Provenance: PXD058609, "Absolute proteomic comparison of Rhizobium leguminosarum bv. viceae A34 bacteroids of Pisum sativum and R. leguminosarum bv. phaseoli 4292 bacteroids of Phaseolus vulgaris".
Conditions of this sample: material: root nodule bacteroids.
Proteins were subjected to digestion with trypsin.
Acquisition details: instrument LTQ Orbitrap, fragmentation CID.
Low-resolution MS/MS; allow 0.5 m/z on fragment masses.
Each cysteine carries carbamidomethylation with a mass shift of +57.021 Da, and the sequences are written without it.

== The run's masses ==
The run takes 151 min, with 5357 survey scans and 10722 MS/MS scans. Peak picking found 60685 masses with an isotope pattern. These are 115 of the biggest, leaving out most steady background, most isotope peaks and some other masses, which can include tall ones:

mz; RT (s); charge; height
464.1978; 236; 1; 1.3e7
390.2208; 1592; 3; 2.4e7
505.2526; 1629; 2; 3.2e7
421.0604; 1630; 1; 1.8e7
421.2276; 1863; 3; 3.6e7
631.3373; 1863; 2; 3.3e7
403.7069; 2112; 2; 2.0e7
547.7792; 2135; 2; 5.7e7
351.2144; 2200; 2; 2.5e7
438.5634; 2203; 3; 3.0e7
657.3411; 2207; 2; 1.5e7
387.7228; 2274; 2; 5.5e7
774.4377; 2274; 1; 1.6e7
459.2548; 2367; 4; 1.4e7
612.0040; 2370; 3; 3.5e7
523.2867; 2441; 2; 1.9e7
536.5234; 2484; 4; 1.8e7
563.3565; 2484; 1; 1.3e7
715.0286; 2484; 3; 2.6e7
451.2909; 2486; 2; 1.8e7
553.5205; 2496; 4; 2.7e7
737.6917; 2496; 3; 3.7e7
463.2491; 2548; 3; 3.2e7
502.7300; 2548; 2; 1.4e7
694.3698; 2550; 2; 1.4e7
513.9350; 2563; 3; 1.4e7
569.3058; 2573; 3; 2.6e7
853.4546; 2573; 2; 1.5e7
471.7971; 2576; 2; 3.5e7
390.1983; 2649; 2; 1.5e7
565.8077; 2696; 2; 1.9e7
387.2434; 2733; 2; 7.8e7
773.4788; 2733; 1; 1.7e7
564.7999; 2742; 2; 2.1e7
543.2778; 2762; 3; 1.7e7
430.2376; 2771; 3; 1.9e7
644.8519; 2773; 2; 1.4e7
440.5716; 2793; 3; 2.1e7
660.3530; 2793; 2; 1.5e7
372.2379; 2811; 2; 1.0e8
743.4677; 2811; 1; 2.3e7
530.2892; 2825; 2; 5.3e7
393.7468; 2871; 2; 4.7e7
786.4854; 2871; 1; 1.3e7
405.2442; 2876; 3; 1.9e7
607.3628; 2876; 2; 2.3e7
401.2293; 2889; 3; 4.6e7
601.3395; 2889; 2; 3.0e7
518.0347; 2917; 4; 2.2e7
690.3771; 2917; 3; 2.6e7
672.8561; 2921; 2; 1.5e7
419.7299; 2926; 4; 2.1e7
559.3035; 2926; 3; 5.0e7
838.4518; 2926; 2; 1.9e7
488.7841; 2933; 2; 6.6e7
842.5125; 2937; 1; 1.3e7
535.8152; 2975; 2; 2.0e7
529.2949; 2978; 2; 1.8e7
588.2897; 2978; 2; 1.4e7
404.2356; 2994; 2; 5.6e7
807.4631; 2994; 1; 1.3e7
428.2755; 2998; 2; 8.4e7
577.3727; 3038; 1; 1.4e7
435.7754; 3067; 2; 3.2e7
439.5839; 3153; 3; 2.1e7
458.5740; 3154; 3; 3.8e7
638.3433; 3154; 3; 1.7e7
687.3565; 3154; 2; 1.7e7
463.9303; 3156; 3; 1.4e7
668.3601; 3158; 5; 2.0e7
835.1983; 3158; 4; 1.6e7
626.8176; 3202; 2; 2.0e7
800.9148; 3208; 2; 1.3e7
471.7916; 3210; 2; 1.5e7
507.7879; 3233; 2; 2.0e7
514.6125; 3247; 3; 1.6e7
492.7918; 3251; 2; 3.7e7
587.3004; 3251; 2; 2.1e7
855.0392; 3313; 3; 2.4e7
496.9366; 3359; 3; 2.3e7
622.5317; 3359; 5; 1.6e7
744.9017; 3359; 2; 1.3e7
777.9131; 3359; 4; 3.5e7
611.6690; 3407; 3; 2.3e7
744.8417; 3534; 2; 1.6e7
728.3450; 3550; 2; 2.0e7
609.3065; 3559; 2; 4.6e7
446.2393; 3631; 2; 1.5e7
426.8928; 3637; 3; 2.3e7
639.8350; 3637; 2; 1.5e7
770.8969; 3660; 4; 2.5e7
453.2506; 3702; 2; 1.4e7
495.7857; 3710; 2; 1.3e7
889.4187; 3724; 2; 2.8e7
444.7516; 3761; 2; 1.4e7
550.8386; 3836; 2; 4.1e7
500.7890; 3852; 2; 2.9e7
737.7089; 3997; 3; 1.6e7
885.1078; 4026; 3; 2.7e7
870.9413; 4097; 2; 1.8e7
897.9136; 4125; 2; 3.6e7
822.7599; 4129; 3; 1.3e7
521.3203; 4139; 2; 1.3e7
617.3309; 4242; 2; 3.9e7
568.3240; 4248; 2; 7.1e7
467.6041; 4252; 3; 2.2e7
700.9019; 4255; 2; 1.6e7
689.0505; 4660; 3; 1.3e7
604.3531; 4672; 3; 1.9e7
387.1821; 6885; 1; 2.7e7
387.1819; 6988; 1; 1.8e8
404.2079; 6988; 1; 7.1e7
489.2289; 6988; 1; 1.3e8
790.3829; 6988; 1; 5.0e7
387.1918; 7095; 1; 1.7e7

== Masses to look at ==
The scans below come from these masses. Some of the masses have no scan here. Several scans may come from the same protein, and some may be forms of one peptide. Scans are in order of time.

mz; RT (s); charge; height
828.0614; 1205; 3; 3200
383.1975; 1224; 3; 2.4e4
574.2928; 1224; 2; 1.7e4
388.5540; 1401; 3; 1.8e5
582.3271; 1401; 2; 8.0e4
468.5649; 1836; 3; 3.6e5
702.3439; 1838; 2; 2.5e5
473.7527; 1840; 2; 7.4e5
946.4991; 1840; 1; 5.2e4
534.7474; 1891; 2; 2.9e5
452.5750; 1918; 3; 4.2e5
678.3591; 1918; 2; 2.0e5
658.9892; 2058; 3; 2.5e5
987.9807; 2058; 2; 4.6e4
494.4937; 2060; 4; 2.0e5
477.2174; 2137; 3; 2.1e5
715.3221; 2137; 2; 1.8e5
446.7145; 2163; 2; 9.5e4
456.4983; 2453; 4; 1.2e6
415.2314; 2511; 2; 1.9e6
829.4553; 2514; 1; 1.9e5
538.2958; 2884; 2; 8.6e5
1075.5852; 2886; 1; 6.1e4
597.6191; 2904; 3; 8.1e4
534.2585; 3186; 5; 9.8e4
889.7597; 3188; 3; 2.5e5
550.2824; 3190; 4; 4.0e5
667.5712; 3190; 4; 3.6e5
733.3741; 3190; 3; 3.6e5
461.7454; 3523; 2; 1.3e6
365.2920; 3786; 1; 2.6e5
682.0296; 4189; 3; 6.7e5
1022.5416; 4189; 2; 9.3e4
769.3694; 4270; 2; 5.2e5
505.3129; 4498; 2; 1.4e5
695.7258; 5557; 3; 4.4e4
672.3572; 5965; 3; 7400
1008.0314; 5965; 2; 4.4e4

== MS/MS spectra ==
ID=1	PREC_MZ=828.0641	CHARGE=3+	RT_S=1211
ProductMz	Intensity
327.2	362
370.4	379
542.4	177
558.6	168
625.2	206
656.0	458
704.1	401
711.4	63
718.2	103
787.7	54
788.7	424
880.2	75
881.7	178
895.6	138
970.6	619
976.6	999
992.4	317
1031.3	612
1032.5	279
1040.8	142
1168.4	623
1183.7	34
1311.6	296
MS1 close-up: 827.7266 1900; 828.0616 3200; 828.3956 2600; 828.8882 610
Candidate peptides: unidentified

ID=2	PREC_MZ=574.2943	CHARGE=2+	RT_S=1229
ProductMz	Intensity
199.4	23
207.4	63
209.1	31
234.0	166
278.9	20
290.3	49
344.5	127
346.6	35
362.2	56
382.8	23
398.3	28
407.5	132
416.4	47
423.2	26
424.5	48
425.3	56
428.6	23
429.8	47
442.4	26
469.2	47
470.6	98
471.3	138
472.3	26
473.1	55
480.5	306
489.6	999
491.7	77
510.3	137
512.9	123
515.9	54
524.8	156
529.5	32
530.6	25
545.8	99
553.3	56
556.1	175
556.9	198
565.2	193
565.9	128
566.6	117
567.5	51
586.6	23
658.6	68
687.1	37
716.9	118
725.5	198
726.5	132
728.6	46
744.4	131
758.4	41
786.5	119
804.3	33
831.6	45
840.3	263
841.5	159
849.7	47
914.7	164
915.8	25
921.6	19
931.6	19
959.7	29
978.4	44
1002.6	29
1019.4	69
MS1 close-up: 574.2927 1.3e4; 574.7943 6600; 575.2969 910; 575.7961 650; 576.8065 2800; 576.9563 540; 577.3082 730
Candidate peptides:
- VAHDYAEKSK: 95%
Protein: Ribosome-recycling factor (frr, A0A4Q1TSC1)
Peak identities: 290.3 b3-H2O, 362.2 y3, 423.2 b4, 480.5 y8-H2O++, 489.6 y8++, 524.8 y9++, 565.2 precursor-H2O++, 586.6 b5, 725.5 y6, 786.5 b7, 840.3 y7, 841.5 y7 13C, 914.7 b8, 915.8 b8 13C, 959.7 y8-H2O

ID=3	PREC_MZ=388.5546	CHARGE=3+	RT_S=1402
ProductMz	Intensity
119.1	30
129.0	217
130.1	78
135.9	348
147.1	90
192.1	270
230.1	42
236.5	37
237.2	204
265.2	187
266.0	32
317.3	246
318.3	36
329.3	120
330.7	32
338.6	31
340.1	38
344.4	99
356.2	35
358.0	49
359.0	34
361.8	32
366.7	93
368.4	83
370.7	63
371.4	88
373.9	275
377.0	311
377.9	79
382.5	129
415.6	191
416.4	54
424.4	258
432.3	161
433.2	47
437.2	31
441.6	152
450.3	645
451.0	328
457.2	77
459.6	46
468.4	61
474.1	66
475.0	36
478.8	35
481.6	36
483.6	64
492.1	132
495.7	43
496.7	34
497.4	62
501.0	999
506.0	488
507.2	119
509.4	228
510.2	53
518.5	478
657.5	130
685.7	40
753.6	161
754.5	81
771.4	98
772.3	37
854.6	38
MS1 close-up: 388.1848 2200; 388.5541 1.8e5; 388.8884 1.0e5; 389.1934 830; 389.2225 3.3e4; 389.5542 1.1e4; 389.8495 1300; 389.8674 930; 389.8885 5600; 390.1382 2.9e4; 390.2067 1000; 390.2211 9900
Candidate peptides:
- YTKNPKDVAK: 99%
Protein: sn-glycerol-3-phosphate-binding periplasmic protein UgpB (A4U53_05945, A0A179BEV5)
Peak identities: 135.9 Imm-Y, 147.1 y1, 237.2 a2, 265.2 b2, 317.3 y3, 329.3 y6++, 366.7 b6++, 424.4 b7++, 432.3 y4, 433.2 y4 13C, 450.3 y8++, 474.1 b8++, 492.1 y9-H2O++, 501.0 y9++, 509.4 b9++, 657.5 y6, 771.4 y7, 772.3 y7 13C

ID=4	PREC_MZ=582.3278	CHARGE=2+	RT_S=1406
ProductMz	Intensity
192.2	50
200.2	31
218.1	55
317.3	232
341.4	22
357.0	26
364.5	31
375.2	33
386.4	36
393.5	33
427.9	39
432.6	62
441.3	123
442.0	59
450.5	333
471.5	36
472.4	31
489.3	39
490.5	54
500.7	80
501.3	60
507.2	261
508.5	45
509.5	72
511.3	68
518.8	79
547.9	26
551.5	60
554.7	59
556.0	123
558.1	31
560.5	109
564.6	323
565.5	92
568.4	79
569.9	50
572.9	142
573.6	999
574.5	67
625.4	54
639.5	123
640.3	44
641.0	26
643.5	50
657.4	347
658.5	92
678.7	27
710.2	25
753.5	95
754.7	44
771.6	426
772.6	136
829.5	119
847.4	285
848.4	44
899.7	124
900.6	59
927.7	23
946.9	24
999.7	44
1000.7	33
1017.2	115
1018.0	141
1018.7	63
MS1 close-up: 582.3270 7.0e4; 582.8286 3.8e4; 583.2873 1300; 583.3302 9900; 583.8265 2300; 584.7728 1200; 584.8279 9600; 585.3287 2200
The same neutral mass as scan 3, at another charge and at about the same time. Shared peaks include that scan's y3, y6, y7 and y8++.
Candidate peptides:
- YTKNPKDVAK: 99%
Protein: sn-glycerol-3-phosphate-binding periplasmic protein UgpB (A4U53_05945, A0A179BEV5)
Peak identities: 200.2 y2-H2O, 218.1 y2, 317.3 y3, 375.2 b3-H2O, 441.3 y8-H2O++, 450.5 y8++, 489.3 b4-H2O, 507.2 b4, 560.5 y5, 573.6 precursor-H2O++, 639.5 y6-H2O, 657.4 y6, 658.5 y6 13C, 753.5 y7-H2O, 754.7 y7-H2O 13C, 771.6 y7, 772.6 y7 13C, 829.5 b7-H2O, 847.4 b7, 848.4 b7 13C, 899.7 y8, 900.6 y8 13C, 999.7 b9-H2O

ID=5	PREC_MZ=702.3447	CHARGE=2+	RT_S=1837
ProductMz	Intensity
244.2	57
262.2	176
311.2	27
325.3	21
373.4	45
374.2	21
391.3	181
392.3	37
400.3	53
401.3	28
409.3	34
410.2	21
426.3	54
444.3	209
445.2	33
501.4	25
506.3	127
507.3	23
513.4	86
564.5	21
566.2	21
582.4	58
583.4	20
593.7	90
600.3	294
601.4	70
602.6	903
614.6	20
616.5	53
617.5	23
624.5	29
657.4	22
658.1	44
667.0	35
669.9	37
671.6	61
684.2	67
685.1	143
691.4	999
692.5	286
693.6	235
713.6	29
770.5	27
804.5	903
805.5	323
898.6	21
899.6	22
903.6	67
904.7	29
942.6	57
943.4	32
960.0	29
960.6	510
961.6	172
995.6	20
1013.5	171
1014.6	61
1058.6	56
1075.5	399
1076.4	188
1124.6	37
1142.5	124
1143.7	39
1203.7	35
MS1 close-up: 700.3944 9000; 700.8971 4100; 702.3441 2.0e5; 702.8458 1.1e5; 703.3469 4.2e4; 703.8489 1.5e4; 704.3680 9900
Candidate peptides:
- AEKDGVIGQDESR: 99%
Protein: Ribosome-recycling factor (frr, A0A4Q1TSC1)
Peak identities: 244.2 y2-H2O, 262.2 y2, 311.2 b3-H2O, 391.3 y3, 392.3 y3 13C, 426.3 b4-H2O, 444.3 b4, 445.2 b4 13C, 501.4 b5, 506.3 y4, 507.3 y4 13C, 582.4 b6-H2O, 593.7 y11-H2O++, 600.3 b6, 601.4 b6 13C, 602.6 y11++, 667.0 y12++, 691.4 y6, 692.5 y6 13C, 713.6 b7, 770.5 b8, 804.5 y7, 805.5 y7 13C, 898.6 b9, 903.6 y8, 904.7 y8 13C, 942.6 y9-H2O, 960.6 y9, 961.6 y9 13C, 995.6 b10-H2O, 1013.5 b10, 1014.6 b10 13C, 1058.6 y10-NH3, 1075.5 y10, 1076.4 y10 13C, 1124.6 b11-H2O, 1142.5 b11, 1143.7 b11 13C, 1203.7 y11

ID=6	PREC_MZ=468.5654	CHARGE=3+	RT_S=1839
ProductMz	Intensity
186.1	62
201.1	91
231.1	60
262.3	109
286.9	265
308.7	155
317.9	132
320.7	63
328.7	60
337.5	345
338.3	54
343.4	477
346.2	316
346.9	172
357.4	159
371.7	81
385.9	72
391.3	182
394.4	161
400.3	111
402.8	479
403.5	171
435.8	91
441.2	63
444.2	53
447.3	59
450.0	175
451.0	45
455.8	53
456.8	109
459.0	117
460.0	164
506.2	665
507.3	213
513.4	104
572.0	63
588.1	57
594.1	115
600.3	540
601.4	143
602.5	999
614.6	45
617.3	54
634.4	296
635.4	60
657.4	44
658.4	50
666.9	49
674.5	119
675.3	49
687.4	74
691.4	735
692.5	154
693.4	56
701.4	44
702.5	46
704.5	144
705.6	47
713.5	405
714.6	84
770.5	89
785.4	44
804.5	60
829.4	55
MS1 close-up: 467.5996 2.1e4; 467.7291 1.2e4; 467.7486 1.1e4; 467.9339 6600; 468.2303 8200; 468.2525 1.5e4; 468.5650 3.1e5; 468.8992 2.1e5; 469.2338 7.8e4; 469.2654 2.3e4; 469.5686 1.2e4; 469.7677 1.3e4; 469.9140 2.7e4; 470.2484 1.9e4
The same neutral mass as scan 5, in a different charge state and at about the same time. Shared peaks include that scan's b8, y2, y3, y4, y6, y7, y11++ and y12++.
Candidate peptides:
- AEKDGVIGQDESR: 99%
Protein: Ribosome-recycling factor (frr, A0A4Q1TSC1)
Peak identities: 201.1 b2, 262.3 y2, 317.9 y5++, 346.2 y6++, 357.4 b7++, 385.9 b8++, 391.3 y3, 402.8 y7++, 444.2 b4, 450.0 b9++, 506.2 y4, 572.0 b11++, 600.3 b6, 601.4 b6 13C, 602.5 y11++, 617.3 y5-NH3, 634.4 y5, 635.4 y5 13C, 666.9 y12++, 691.4 y6, 692.5 y6 13C, 713.5 b7, 714.6 b7 13C, 770.5 b8, 804.5 y7

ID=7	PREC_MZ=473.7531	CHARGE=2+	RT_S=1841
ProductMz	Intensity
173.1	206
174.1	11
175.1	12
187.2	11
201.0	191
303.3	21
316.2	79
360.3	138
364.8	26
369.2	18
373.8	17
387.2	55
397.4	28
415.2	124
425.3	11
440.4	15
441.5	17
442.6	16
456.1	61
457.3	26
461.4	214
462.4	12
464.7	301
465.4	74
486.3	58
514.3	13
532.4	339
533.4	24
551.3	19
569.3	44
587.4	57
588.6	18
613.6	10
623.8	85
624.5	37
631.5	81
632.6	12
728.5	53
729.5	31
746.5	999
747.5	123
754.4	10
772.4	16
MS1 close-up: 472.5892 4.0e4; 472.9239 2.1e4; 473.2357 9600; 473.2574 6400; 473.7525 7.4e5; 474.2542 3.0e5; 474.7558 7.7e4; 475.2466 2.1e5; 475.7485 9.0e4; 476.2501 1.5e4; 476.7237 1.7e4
Candidate peptides:
- TVDVATGQR: 99%
Protein: Endoribonuclease L-PSP/chorismate mutase-like domain-containing protein (A4A59_03375, A0A154IDL1)
Peak identities: 173.1 a2, 201.0 b2, 303.3 y2, 316.2 b3, 360.3 y3, 364.8 y7-H2O++, 397.4 b4-H2O, 415.2 b4, 461.4 y4, 462.4 y4 13C, 464.7 precursor-H2O++, 486.3 b5, 532.4 y5, 533.4 y5 13C, 569.3 b6-H2O, 587.4 b6, 631.5 y6, 632.6 y6 13C, 728.5 y7-H2O, 746.5 y7, 747.5 y7 13C, 772.4 b8

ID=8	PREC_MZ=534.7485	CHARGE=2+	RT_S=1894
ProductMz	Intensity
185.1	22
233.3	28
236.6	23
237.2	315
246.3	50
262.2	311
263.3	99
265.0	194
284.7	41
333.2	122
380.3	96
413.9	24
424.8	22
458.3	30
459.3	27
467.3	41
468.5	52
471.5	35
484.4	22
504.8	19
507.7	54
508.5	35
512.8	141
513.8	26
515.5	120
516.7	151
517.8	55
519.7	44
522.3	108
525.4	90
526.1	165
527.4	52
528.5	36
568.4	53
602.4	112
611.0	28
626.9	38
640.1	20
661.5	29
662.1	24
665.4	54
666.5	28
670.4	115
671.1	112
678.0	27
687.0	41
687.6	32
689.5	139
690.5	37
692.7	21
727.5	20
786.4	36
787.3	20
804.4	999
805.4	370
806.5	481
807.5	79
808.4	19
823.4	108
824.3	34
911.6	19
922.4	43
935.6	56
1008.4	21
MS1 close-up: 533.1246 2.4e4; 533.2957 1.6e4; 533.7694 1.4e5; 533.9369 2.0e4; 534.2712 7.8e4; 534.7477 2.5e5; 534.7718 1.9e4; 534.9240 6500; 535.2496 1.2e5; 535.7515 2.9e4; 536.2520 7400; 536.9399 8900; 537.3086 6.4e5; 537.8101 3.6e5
Candidate peptides:
- TYDSSGPDVK: 99%
Protein: DUF4167 domain-containing protein (ELH90_23155, A0A7M3E041)
Peak identities: 237.2 a2, 246.3 y2, 265.0 b2, 380.3 b3, 458.3 y4, 467.3 b4, 484.4 y9++, 515.5 y5, 526.1 precursor-H2O++, 602.4 y6, 689.5 y7, 786.4 y8-H2O, 787.3 y8-H2O 13C, 804.4 y8, 805.4 y8 13C, 823.4 b8, 824.3 b8 13C, 922.4 b9

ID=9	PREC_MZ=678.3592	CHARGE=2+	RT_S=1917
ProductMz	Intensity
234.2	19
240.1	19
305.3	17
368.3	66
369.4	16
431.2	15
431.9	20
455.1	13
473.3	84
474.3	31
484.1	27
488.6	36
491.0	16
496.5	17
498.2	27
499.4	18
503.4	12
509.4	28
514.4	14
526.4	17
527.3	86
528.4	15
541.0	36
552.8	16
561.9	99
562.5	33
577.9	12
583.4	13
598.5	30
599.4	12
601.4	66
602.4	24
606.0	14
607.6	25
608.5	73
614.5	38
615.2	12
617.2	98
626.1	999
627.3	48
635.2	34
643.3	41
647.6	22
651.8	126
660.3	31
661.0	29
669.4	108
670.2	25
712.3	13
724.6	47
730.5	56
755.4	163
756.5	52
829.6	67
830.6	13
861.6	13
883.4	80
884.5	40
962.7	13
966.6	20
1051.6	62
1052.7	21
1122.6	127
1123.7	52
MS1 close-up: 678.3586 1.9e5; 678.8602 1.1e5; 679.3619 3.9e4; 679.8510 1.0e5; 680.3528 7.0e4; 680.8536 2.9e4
Candidate peptides:
- AGFGGHVEKPAAKS: 99%
Protein: 6-phosphogluconate dehydrogenase (Decarboxylating) (B5P46_16060, A0A4Q1U2L6)
Peak identities: 234.2 y2, 473.3 y5, 474.3 y5 13C, 509.4 b6-H2O, 527.3 b6, 528.4 b6 13C, 541.0 y11++, 561.9 b12++, 601.4 y6, 602.4 y6 13C, 608.5 b7-H2O, 614.5 y12++, 626.1 b13++, 669.4 precursor-H2O++, 730.5 y7, 755.4 b8, 756.5 b8 13C, 829.6 y8, 830.6 y8 13C, 883.4 b9, 884.5 b9 13C, 966.6 y9, 1051.6 b11, 1052.7 b11 13C, 1122.6 b12, 1123.7 b12 13C

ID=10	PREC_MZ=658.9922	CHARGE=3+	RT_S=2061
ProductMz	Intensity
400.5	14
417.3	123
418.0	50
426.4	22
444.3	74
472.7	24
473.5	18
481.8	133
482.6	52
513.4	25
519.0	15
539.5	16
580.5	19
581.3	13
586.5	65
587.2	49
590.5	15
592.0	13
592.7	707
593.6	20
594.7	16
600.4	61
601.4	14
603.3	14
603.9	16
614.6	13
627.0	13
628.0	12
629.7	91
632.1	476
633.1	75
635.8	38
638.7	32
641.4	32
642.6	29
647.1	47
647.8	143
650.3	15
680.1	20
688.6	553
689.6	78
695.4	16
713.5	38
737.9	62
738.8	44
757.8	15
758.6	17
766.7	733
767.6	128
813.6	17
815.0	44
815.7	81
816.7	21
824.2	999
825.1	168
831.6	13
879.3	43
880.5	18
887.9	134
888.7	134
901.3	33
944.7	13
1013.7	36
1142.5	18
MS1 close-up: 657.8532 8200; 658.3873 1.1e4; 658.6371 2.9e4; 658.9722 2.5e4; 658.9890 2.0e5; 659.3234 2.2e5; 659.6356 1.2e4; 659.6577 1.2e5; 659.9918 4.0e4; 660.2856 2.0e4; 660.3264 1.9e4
Compared with scan 5, this peptide measures about 571.28 Da heavier. Recurring here: scan 5's b4, b6, b7 and b10. Moved by the same mass, divided by the ion's charge: scan 5's y11++ to 887.9 (y16++ here).
Candidate peptides:
- AEKDGVIGQDESRAQSER: 99%
Protein: Ribosome-recycling factor (frr, A0A4Q1TSC1)
Peak identities: 417.3 y7++, 444.3 b4, 481.8 y8++, 592.7 y16+++, 600.4 b6, 601.4 b6 13C, 629.7 y17-H2O+++ or y17-NH3+++, 632.1 y11++, 688.6 y12++, 713.5 b7, 737.9 y13++, 766.7 y14++, 815.0 y15-H2O++, 824.2 y15++, 887.9 y16++, 1013.7 b10

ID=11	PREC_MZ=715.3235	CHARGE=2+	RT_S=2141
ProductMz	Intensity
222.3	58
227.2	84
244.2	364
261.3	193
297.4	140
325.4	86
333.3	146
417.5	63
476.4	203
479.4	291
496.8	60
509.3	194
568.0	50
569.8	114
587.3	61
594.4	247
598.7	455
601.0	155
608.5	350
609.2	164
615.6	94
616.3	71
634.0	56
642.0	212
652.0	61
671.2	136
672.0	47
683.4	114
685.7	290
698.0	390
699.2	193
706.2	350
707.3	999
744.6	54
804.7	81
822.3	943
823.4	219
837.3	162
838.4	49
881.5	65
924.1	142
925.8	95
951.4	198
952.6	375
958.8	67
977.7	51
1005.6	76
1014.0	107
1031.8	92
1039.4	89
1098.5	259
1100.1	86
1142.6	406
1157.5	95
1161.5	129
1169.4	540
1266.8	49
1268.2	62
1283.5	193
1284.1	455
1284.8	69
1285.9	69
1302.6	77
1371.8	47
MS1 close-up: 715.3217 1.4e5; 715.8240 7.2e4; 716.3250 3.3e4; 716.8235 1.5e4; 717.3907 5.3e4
Candidate peptides:
- FSSRDNDEFANK: 99%
Protein: 6-phosphogluconate dehydrogenase (Decarboxylating) (B5P46_16060, A0A4Q1U2L6)
Peak identities: 244.2 y2-NH3, 261.3 y2, 476.4 b8++, 479.4 y4, 598.7 y10++, 608.5 y5, 642.0 y11++, 706.2 precursor-H2O++, 707.3 b6, 822.3 b7, 823.4 b7 13C, 837.3 y7, 838.4 y7 13C, 951.4 b8, 952.6 y8, 1098.5 b9, 1169.4 b10, 1283.5 b11

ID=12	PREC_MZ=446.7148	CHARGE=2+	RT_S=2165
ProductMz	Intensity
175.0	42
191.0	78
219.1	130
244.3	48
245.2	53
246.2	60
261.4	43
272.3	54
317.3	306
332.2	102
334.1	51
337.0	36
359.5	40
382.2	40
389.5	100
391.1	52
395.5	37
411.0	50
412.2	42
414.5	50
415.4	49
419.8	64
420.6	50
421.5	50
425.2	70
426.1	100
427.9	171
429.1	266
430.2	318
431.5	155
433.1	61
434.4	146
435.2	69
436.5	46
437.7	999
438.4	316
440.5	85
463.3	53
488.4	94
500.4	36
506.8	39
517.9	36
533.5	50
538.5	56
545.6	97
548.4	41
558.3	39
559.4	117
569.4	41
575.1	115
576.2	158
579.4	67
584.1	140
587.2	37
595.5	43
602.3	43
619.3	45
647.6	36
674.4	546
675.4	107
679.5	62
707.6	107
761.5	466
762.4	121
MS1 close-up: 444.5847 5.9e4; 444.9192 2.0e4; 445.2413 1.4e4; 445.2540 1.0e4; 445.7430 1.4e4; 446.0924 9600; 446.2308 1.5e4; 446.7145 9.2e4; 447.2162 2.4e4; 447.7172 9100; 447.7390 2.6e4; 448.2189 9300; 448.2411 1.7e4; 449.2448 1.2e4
Candidate peptides:
- MSDEIAAR: 99%
Protein: Endoribonuclease L-PSP/chorismate mutase-like domain-containing protein (A4A59_03375, A0A154IDL1)
Peak identities: 219.1 b2, 246.2 y2, 317.3 y3, 334.1 b3, 430.2 y4, 437.7 precursor-H2O++, 463.3 b4, 558.3 b5-H2O, 559.4 y5, 576.2 b5, 619.3 a6, 674.4 y6, 675.4 y6 13C, 761.5 y7, 762.4 y7 13C

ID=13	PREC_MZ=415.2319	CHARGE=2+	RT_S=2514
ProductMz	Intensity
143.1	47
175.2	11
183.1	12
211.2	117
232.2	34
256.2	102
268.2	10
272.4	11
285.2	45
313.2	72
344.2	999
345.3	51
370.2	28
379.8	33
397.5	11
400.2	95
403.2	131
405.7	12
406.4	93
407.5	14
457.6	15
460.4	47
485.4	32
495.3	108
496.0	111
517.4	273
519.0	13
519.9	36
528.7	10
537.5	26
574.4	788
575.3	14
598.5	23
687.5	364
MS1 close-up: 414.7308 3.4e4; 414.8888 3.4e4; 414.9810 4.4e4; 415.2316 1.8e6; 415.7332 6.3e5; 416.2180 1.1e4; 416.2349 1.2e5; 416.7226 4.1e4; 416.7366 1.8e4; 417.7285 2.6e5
Candidate peptides:
- AALGGDLGR: 99%
Protein: Endoribonuclease L-PSP/chorismate mutase-like domain-containing protein (A4A59_03375, A0A154IDL1)
Peak identities: 143.1 b2, 232.2 y2, 256.2 b3, 285.2 a4, 313.2 b4, 344.2 y7++, 345.3 y3, 370.2 b5, 379.8 y8++, 406.4 precursor-H2O++, 460.4 y4, 485.4 b6, 517.4 y5, 574.4 y6, 575.3 y6 13C, 598.5 b7, 687.5 y7

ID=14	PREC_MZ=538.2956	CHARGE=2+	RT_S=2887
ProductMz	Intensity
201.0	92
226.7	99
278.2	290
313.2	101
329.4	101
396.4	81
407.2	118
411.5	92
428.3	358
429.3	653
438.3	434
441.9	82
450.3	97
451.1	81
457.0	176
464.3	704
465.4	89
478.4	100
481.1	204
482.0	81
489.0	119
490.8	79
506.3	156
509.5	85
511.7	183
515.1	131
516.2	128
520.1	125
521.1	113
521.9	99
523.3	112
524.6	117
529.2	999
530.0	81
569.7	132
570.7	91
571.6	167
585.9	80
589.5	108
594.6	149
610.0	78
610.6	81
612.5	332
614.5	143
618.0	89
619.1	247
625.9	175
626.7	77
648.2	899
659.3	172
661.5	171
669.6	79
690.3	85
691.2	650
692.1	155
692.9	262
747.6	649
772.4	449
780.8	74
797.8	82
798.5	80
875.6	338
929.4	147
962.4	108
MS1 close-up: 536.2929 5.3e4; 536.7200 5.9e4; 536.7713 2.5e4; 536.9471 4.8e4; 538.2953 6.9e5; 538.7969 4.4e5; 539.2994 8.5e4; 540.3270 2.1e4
Candidate peptides:
- ISQVIAGEMK: 99%
Protein: sn-glycerol-3-phosphate-binding periplasmic protein UgpB (A4U53_05945, A0A179BEV5)
Peak identities: 278.2 y2, 329.4 b3, 407.2 y3, 428.3 b4, 438.3 y8++, 464.3 y4, 465.4 y4 13C, 523.3 b5-H2O, 529.2 precursor-H2O++, 612.5 b6, 648.2 y6, 669.6 b7, 747.6 y7, 798.5 b8, 875.6 y8, 962.4 y9

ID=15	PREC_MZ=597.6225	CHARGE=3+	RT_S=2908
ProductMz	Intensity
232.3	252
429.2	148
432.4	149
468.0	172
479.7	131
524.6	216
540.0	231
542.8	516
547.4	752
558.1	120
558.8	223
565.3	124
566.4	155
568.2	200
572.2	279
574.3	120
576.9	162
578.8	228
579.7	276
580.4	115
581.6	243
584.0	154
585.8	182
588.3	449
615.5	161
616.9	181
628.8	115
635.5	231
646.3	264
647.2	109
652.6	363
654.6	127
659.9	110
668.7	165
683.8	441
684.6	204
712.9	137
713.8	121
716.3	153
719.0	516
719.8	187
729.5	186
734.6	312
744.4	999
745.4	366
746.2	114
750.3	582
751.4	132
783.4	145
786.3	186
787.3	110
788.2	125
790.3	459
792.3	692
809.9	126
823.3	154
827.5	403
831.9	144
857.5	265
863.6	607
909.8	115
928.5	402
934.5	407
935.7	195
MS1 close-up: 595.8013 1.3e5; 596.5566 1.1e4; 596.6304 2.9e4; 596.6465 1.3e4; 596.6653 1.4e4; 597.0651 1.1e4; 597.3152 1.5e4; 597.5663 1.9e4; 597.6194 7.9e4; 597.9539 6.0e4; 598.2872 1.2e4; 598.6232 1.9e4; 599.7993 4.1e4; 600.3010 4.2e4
Candidate peptides:
- HADAGYEIAIDCAKEK: 99%
Protein: Urocanate hydratase (hutU, A0A154IP09)
Peak identities: 429.2 b8++, 432.4 y7++, 468.0 y8++, 524.6 y9++, 578.8 b11++, 635.5 y5, 716.3 a7, 734.6 y13++, 744.4 b7, 745.4 b7 13C, 750.3 y6, 751.4 y6 13C, 792.3 y14++, 827.5 y15++, 857.5 b8, 863.6 y7, 928.5 b9, 934.5 y8, 935.7 y8 13C

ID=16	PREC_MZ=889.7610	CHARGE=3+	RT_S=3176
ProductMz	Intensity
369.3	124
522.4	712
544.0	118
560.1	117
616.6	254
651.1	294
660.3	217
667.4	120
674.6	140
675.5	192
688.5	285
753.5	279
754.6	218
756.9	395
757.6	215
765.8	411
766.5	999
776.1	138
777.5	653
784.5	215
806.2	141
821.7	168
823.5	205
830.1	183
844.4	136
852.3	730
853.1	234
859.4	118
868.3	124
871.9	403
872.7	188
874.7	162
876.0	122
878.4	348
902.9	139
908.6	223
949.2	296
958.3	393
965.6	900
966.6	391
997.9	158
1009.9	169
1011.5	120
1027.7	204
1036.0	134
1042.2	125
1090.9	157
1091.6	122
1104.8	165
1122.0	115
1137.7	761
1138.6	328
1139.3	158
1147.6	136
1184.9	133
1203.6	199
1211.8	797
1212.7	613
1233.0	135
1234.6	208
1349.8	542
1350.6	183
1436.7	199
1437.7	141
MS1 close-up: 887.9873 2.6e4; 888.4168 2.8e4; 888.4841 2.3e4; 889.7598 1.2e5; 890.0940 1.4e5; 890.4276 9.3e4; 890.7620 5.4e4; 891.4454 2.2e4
Candidate peptides:
- SIVCHRPDHESPDQTSFSVIEAR: 99%
Protein: TIGR01244 family protein (BMW22_03905, A0A1L3Z5L0)
Peak identities: 616.6 b10++ or b16+++, 651.1 b11-H2O++, 674.6 y6, 675.5 y12++, 753.5 b6, 756.9 b13-H2O++, 821.7 y7 or b14-NH3++, 823.5 y21+++, 830.1 b14++, 852.3 y15++, 908.6 y8, 949.2 y17-H2O++, 958.3 y17++, 965.6 b8, 966.6 b8 13C, 1036.0 y18++, 1090.9 b19++, 1104.8 y19++, 1137.7 y10, 1138.6 y10 13C, 1184.9 y20++, 1211.8 b21++, 1349.8 y12, 1350.6 y12 13C, 1436.7 y13, 1437.7 y13 13C

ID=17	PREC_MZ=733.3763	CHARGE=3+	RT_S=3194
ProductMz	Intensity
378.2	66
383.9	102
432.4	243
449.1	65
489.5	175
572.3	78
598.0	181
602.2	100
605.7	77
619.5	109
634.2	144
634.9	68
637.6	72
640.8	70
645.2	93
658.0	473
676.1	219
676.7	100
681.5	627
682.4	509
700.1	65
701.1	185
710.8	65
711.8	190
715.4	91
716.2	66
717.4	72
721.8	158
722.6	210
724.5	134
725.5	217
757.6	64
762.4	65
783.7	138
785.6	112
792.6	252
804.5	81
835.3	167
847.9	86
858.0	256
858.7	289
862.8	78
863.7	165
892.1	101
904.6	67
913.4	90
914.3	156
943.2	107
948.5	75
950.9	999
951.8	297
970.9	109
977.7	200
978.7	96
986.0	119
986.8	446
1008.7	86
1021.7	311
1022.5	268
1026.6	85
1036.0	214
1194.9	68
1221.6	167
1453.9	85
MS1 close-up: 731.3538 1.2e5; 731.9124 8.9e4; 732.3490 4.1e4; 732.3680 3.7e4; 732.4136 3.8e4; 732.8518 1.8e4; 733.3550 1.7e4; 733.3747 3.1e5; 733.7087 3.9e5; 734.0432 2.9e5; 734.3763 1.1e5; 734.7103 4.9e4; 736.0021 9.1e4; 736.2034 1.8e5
Candidate peptides:
- GVAAGQMDFKTDNPHVQAALK: 99%
Protein: sn-glycerol-3-phosphate-binding periplasmic protein UgpB (A4U53_05945, A0A179BEV5)
Peak identities: 383.9 y7++, 432.4 y8++, 489.5 y9++, 634.2 y17+++, 658.0 y18+++, 681.5 y19+++, 783.7 y14-H2O++, 785.6 b15++, 792.6 y14++, 835.3 b16++, 858.0 y15++, 863.7 y8, 950.9 y17++, 977.7 y9, 978.7 y9 13C, 986.0 y18++, 1021.7 y19++, 1026.6 b20++, 1221.6 b12

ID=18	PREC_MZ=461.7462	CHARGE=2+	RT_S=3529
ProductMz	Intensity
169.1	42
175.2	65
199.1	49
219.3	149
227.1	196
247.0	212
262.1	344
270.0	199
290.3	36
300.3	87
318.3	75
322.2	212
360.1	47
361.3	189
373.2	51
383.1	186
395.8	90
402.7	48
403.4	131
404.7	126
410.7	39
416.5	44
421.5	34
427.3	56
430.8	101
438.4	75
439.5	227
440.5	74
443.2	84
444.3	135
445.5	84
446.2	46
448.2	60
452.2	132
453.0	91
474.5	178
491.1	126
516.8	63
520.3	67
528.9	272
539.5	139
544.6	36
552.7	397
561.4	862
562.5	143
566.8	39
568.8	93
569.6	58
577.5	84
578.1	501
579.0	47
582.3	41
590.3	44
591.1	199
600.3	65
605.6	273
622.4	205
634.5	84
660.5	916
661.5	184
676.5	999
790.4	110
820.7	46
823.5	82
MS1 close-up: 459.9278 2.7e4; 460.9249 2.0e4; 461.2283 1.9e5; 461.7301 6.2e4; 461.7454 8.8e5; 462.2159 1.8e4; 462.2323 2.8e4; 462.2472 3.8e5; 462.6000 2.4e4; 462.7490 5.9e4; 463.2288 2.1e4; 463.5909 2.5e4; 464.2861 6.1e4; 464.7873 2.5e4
Candidate peptides:
- VFAMAIDR: 98%
Protein: sn-glycerol-3-phosphate-binding periplasmic protein UgpB (A4U53_05945, A0A179BEV5)
Peak identities: 175.2 y1, 219.3 a2, 300.3 b3-H2O, 318.3 b3, 403.4 y3, 421.5 a4, 474.5 y4, 520.3 b5, 605.6 y5, 676.5 y6, 823.5 y7

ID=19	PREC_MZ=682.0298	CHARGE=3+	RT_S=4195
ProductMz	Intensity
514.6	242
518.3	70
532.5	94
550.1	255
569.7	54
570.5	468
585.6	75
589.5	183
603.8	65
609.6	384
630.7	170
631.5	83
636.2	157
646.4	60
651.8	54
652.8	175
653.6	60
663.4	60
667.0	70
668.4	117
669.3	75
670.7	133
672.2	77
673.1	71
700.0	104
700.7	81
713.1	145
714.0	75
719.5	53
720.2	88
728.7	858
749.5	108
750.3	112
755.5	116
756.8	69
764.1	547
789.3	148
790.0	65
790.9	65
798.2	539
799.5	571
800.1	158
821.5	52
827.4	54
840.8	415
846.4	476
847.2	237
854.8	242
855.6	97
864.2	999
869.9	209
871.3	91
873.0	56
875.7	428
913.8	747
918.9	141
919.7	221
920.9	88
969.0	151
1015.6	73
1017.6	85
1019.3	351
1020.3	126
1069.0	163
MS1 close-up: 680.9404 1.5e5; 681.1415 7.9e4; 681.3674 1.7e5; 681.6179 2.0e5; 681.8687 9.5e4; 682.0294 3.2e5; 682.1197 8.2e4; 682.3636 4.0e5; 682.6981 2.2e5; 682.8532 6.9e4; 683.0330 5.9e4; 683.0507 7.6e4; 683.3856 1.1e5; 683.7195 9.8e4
Candidate peptides:
- AFVEAAGQTAAPAMKLPGWK: 99%
Protein: sn-glycerol-3-phosphate-binding periplasmic protein UgpB (A4U53_05945, A0A179BEV5)
Peak identities: 514.6 y9++, 518.3 b5, 550.1 y10++, 585.6 y11++, 589.5 b6, 609.6 y18+++, 636.2 y12++, 646.4 b7, 700.0 y13++, 728.7 y6 or y14++, 764.1 y15++, 799.5 y16++, 864.2 y17++, 875.7 b9, 913.8 y18++, 1017.6 b11

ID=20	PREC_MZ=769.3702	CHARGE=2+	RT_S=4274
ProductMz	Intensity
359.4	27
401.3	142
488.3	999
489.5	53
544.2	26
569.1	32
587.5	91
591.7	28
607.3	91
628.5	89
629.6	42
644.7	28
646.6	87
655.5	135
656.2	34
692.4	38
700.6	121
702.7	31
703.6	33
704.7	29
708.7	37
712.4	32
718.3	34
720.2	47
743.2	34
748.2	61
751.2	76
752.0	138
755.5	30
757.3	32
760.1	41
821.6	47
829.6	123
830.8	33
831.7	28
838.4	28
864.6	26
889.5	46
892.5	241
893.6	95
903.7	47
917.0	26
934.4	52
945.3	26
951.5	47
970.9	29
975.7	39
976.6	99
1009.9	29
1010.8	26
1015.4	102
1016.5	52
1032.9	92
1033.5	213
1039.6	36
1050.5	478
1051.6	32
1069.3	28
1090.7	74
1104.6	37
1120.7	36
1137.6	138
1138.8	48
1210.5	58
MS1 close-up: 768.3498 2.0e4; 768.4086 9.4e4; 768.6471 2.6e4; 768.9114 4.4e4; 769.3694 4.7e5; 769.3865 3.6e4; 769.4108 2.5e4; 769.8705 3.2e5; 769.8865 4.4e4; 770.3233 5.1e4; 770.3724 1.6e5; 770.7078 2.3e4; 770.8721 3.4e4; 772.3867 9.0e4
Candidate peptides:
- ADNFNFELVSPER: 99%
Protein: ATP synthase epsilon chain (atpC, B5ZSN5)
Peak identities: 401.3 y3, 488.3 y4, 489.5 y4 13C, 544.2 b5-H2O, 587.5 y5, 692.4 b6-NH3, 700.6 y6, 821.6 b7-NH3, 829.6 y7, 830.8 y7 13C, 838.4 b7, 951.5 b8, 976.6 y8, 1033.5 b9-NH3, 1050.5 b9, 1051.6 b9 13C, 1090.7 y9, 1120.7 b10-NH3, 1137.6 b10, 1138.8 b10 13C

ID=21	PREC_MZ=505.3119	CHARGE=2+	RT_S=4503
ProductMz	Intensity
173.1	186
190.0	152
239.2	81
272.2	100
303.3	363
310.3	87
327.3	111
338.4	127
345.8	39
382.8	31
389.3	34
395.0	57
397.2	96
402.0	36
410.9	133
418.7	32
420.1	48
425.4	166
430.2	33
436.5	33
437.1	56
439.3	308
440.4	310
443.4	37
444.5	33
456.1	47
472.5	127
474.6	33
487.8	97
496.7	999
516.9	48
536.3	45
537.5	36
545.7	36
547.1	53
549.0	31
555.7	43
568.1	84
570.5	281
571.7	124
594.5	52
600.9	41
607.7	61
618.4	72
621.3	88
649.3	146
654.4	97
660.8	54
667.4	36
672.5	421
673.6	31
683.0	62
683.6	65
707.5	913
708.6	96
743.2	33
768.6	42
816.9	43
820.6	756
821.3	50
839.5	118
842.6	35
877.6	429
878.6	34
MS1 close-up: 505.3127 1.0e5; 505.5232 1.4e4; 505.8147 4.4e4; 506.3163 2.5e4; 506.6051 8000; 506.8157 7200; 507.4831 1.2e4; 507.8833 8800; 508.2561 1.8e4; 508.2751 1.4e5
Candidate peptides:
- GLRLPGILGN: 99%
Protein: Urocanate hydratase (hutU, A0A154IP09)
Peak identities: 173.1 y2-NH3, 190.0 y2, 303.3 y3, 310.3 b3-NH3, 327.3 b3, 410.9 b8++, 439.3 b9++, 440.4 b4, 496.7 precursor-H2O++, 570.5 y6, 571.7 y6 13C, 594.5 b6, 683.6 y7, 707.5 b7, 708.6 b7 13C, 820.6 b8, 839.5 y8, 877.6 b9, 878.6 b9 13C

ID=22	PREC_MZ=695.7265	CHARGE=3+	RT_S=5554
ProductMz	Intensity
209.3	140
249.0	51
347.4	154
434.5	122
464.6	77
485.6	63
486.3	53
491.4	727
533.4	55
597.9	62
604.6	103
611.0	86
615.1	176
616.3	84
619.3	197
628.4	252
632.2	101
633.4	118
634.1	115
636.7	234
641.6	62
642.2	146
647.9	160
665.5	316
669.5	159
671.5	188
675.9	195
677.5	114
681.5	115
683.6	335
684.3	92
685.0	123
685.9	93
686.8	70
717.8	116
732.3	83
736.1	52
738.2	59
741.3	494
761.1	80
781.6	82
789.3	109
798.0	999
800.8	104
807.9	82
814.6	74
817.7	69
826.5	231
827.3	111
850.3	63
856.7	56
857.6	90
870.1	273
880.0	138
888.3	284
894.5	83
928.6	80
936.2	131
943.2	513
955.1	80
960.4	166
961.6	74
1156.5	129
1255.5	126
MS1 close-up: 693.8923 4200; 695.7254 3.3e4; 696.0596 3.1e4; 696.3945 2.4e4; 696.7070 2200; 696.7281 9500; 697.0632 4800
Candidate peptides:
- TVAEAAEAAGREVLLLGSSLK: 99%
Protein: MBL fold metallo-hydrolase (A4A59_27725, A0A154IEE8)
Peak identities: 347.4 y3, 434.5 y4, 491.4 y5, 604.6 y6, 619.3 b13-H2O++, 628.4 b13++, 636.7 y12++, 675.9 b14-H2O++, 685.0 b14++, 741.3 b15++, 798.0 b16++, 807.9 y16++, 814.6 b9, 826.5 b17++, 870.1 b18++, 943.2 y19++, 1156.5 b12, 1255.5 b13

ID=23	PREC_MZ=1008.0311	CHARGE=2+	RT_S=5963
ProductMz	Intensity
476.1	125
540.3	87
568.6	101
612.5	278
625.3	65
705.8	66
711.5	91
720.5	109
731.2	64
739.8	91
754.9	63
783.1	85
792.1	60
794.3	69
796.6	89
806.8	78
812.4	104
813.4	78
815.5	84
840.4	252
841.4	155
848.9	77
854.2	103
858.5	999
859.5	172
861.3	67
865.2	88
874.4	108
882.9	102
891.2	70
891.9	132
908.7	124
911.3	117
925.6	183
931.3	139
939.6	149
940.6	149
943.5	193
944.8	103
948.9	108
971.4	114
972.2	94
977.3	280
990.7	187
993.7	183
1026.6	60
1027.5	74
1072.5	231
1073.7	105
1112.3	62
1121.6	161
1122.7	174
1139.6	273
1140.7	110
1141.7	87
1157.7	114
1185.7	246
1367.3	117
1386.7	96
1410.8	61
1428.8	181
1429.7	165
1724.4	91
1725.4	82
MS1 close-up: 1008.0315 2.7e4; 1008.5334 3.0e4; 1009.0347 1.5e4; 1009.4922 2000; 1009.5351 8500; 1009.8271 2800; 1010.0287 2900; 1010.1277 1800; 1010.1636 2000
Candidate peptides:
- LGDTTVNELTIFVHALGGGT: 99%
Protein: Cbb3-type cytochrome c oxidase subunit (GGE66_006813, A0A7X0DYX2)
Peak identities: 612.5 y7, 711.5 y8, 812.4 b8-H2O, 840.4 y9-H2O, 841.4 y9-H2O 13C, 858.5 y9, 859.5 y9 13C, 925.6 b9-H2O, 943.5 b9, 1026.6 b10-H2O, 1027.5 b10-NH3, 1072.5 y11, 1073.7 y11 13C, 1139.6 b11-H2O, 1140.7 b11-H2O 13C, 1157.7 b11, 1185.7 y12, 1386.7 b13-NH3, 1410.8 y14-H2O, 1428.8 y14, 1429.7 y14 13C

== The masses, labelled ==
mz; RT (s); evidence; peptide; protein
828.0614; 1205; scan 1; unknown; -
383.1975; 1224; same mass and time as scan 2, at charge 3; VAHDYAEKSK; frr
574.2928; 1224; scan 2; VAHDYAEKSK; frr
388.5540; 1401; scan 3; YTKNPKDVAK; sn-glycerol-3-phosphate-binding periplasmic protein UgpB (A0A179BEV5)
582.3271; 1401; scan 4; YTKNPKDVAK; sn-glycerol-3-phosphate-binding periplasmic protein UgpB (A0A179BEV5)
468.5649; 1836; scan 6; AEKDGVIGQDESR; frr
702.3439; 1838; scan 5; AEKDGVIGQDESR; frr
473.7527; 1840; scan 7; TVDVATGQR; Endoribonuclease L-PSP/chorismate mutase-like domain-containing protein (A0A154IDL1)
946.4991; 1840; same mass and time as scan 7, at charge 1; TVDVATGQR; Endoribonuclease L-PSP/chorismate mutase-like domain-containing protein (A0A154IDL1)
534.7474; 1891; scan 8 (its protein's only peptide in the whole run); TYDSSGPDVK; DUF4167 domain-containing protein (A0A7M3E041) (rests on one peptide)
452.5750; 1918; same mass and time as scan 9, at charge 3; AGFGGHVEKPAAKS; 6-phosphogluconate dehydrogenase (Decarboxylating) (A0A4Q1U2L6)
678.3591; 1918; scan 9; AGFGGHVEKPAAKS; 6-phosphogluconate dehydrogenase (Decarboxylating) (A0A4Q1U2L6)
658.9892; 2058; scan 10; AEKDGVIGQDESRAQSER; frr
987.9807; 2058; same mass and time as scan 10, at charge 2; AEKDGVIGQDESRAQSER; frr
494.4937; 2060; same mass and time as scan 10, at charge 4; AEKDGVIGQDESRAQSER; frr
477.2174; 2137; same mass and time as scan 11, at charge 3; FSSRDNDEFANK; 6-phosphogluconate dehydrogenase (Decarboxylating) (A0A4Q1U2L6)
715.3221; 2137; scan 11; FSSRDNDEFANK; 6-phosphogluconate dehydrogenase (Decarboxylating) (A0A4Q1U2L6)
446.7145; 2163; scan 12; MSDEIAAR; Endoribonuclease L-PSP/chorismate mutase-like domain-containing protein (A0A154IDL1)
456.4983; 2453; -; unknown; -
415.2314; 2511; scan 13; AALGGDLGR; Endoribonuclease L-PSP/chorismate mutase-like domain-containing protein (A0A154IDL1)
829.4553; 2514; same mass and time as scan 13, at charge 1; AALGGDLGR; Endoribonuclease L-PSP/chorismate mutase-like domain-containing protein (A0A154IDL1)
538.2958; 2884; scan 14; ISQVIAGEMK; sn-glycerol-3-phosphate-binding periplasmic protein UgpB (A0A179BEV5)
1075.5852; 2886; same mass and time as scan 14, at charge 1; ISQVIAGEMK; sn-glycerol-3-phosphate-binding periplasmic protein UgpB (A0A179BEV5)
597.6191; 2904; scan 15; HADAGYEIAIDCAKEK; hutU
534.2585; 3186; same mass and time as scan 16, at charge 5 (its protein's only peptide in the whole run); SIVCHRPDHESPDQTSFSVIEAR; TIGR01244 family protein (A0A1L3Z5L0) (rests on one peptide)
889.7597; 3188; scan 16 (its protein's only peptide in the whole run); SIVCHRPDHESPDQTSFSVIEAR; TIGR01244 family protein (A0A1L3Z5L0) (rests on one peptide)
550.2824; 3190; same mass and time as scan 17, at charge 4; GVAAGQMDFKTDNPHVQAALK; sn-glycerol-3-phosphate-binding periplasmic protein UgpB (A0A179BEV5)
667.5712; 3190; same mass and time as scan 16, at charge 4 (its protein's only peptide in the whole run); SIVCHRPDHESPDQTSFSVIEAR; TIGR01244 family protein (A0A1L3Z5L0) (rests on one peptide)
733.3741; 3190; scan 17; GVAAGQMDFKTDNPHVQAALK; sn-glycerol-3-phosphate-binding periplasmic protein UgpB (A0A179BEV5)
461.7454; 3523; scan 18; VFAMAIDR; sn-glycerol-3-phosphate-binding periplasmic protein UgpB (A0A179BEV5)
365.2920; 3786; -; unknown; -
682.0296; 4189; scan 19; AFVEAAGQTAAPAMKLPGWK; sn-glycerol-3-phosphate-binding periplasmic protein UgpB (A0A179BEV5)
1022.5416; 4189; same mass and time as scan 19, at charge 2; AFVEAAGQTAAPAMKLPGWK; sn-glycerol-3-phosphate-binding periplasmic protein UgpB (A0A179BEV5)
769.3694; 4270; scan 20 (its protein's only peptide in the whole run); ADNFNFELVSPER; atpC (rests on one peptide)
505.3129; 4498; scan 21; GLRLPGILGN; hutU
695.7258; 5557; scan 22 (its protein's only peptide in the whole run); TVAEAAEAAGREVLLLGSSLK; MBL fold metallo-hydrolase (A0A154IEE8) (rests on one peptide)
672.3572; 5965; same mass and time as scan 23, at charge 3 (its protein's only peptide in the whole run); LGDTTVNELTIFVHALGGGT; Cbb3-type cytochrome c oxidase subunit (A0A7X0DYX2) (rests on one peptide)
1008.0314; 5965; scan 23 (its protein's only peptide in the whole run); LGDTTVNELTIFVHALGGGT; Cbb3-type cytochrome c oxidase subunit (A0A7X0DYX2) (rests on one peptide)

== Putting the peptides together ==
- Scans 2, 5, 6 and 10: 3 peptides of Ribosome-recycling factor (frr, A0A4Q1TSC1). These scans cover residues 117-126 and 143-160 of its 186 residues.
- Scans 3, 4, 14, 17, 18 and 19: 5 peptides of sn-glycerol-3-phosphate-binding periplasmic protein UgpB (A4U53_05945, A0A179BEV5). These scans cover residues 176-183, 303-312, 338-378 and 391-400 of its 419 residues.
- Scans 7, 12 and 13: 3 peptides of Endoribonuclease L-PSP/chorismate mutase-like domain-containing protein (A4A59_03375, A0A154IDL1). These scans cover residues 1-8, 58-66 and 81-89 of its 156 residues.
- Scans 9 and 11: 2 peptides of 6-phosphogluconate dehydrogenase (Decarboxylating) (B5P46_16060, A0A4Q1U2L6). These scans cover residues 312-323 and 330-343 of its 343 residues.
- Scans 15 and 21: 2 peptides of Urocanate hydratase (hutU, A0A154IP09). These scans cover residues 532-557 of its 557 residues.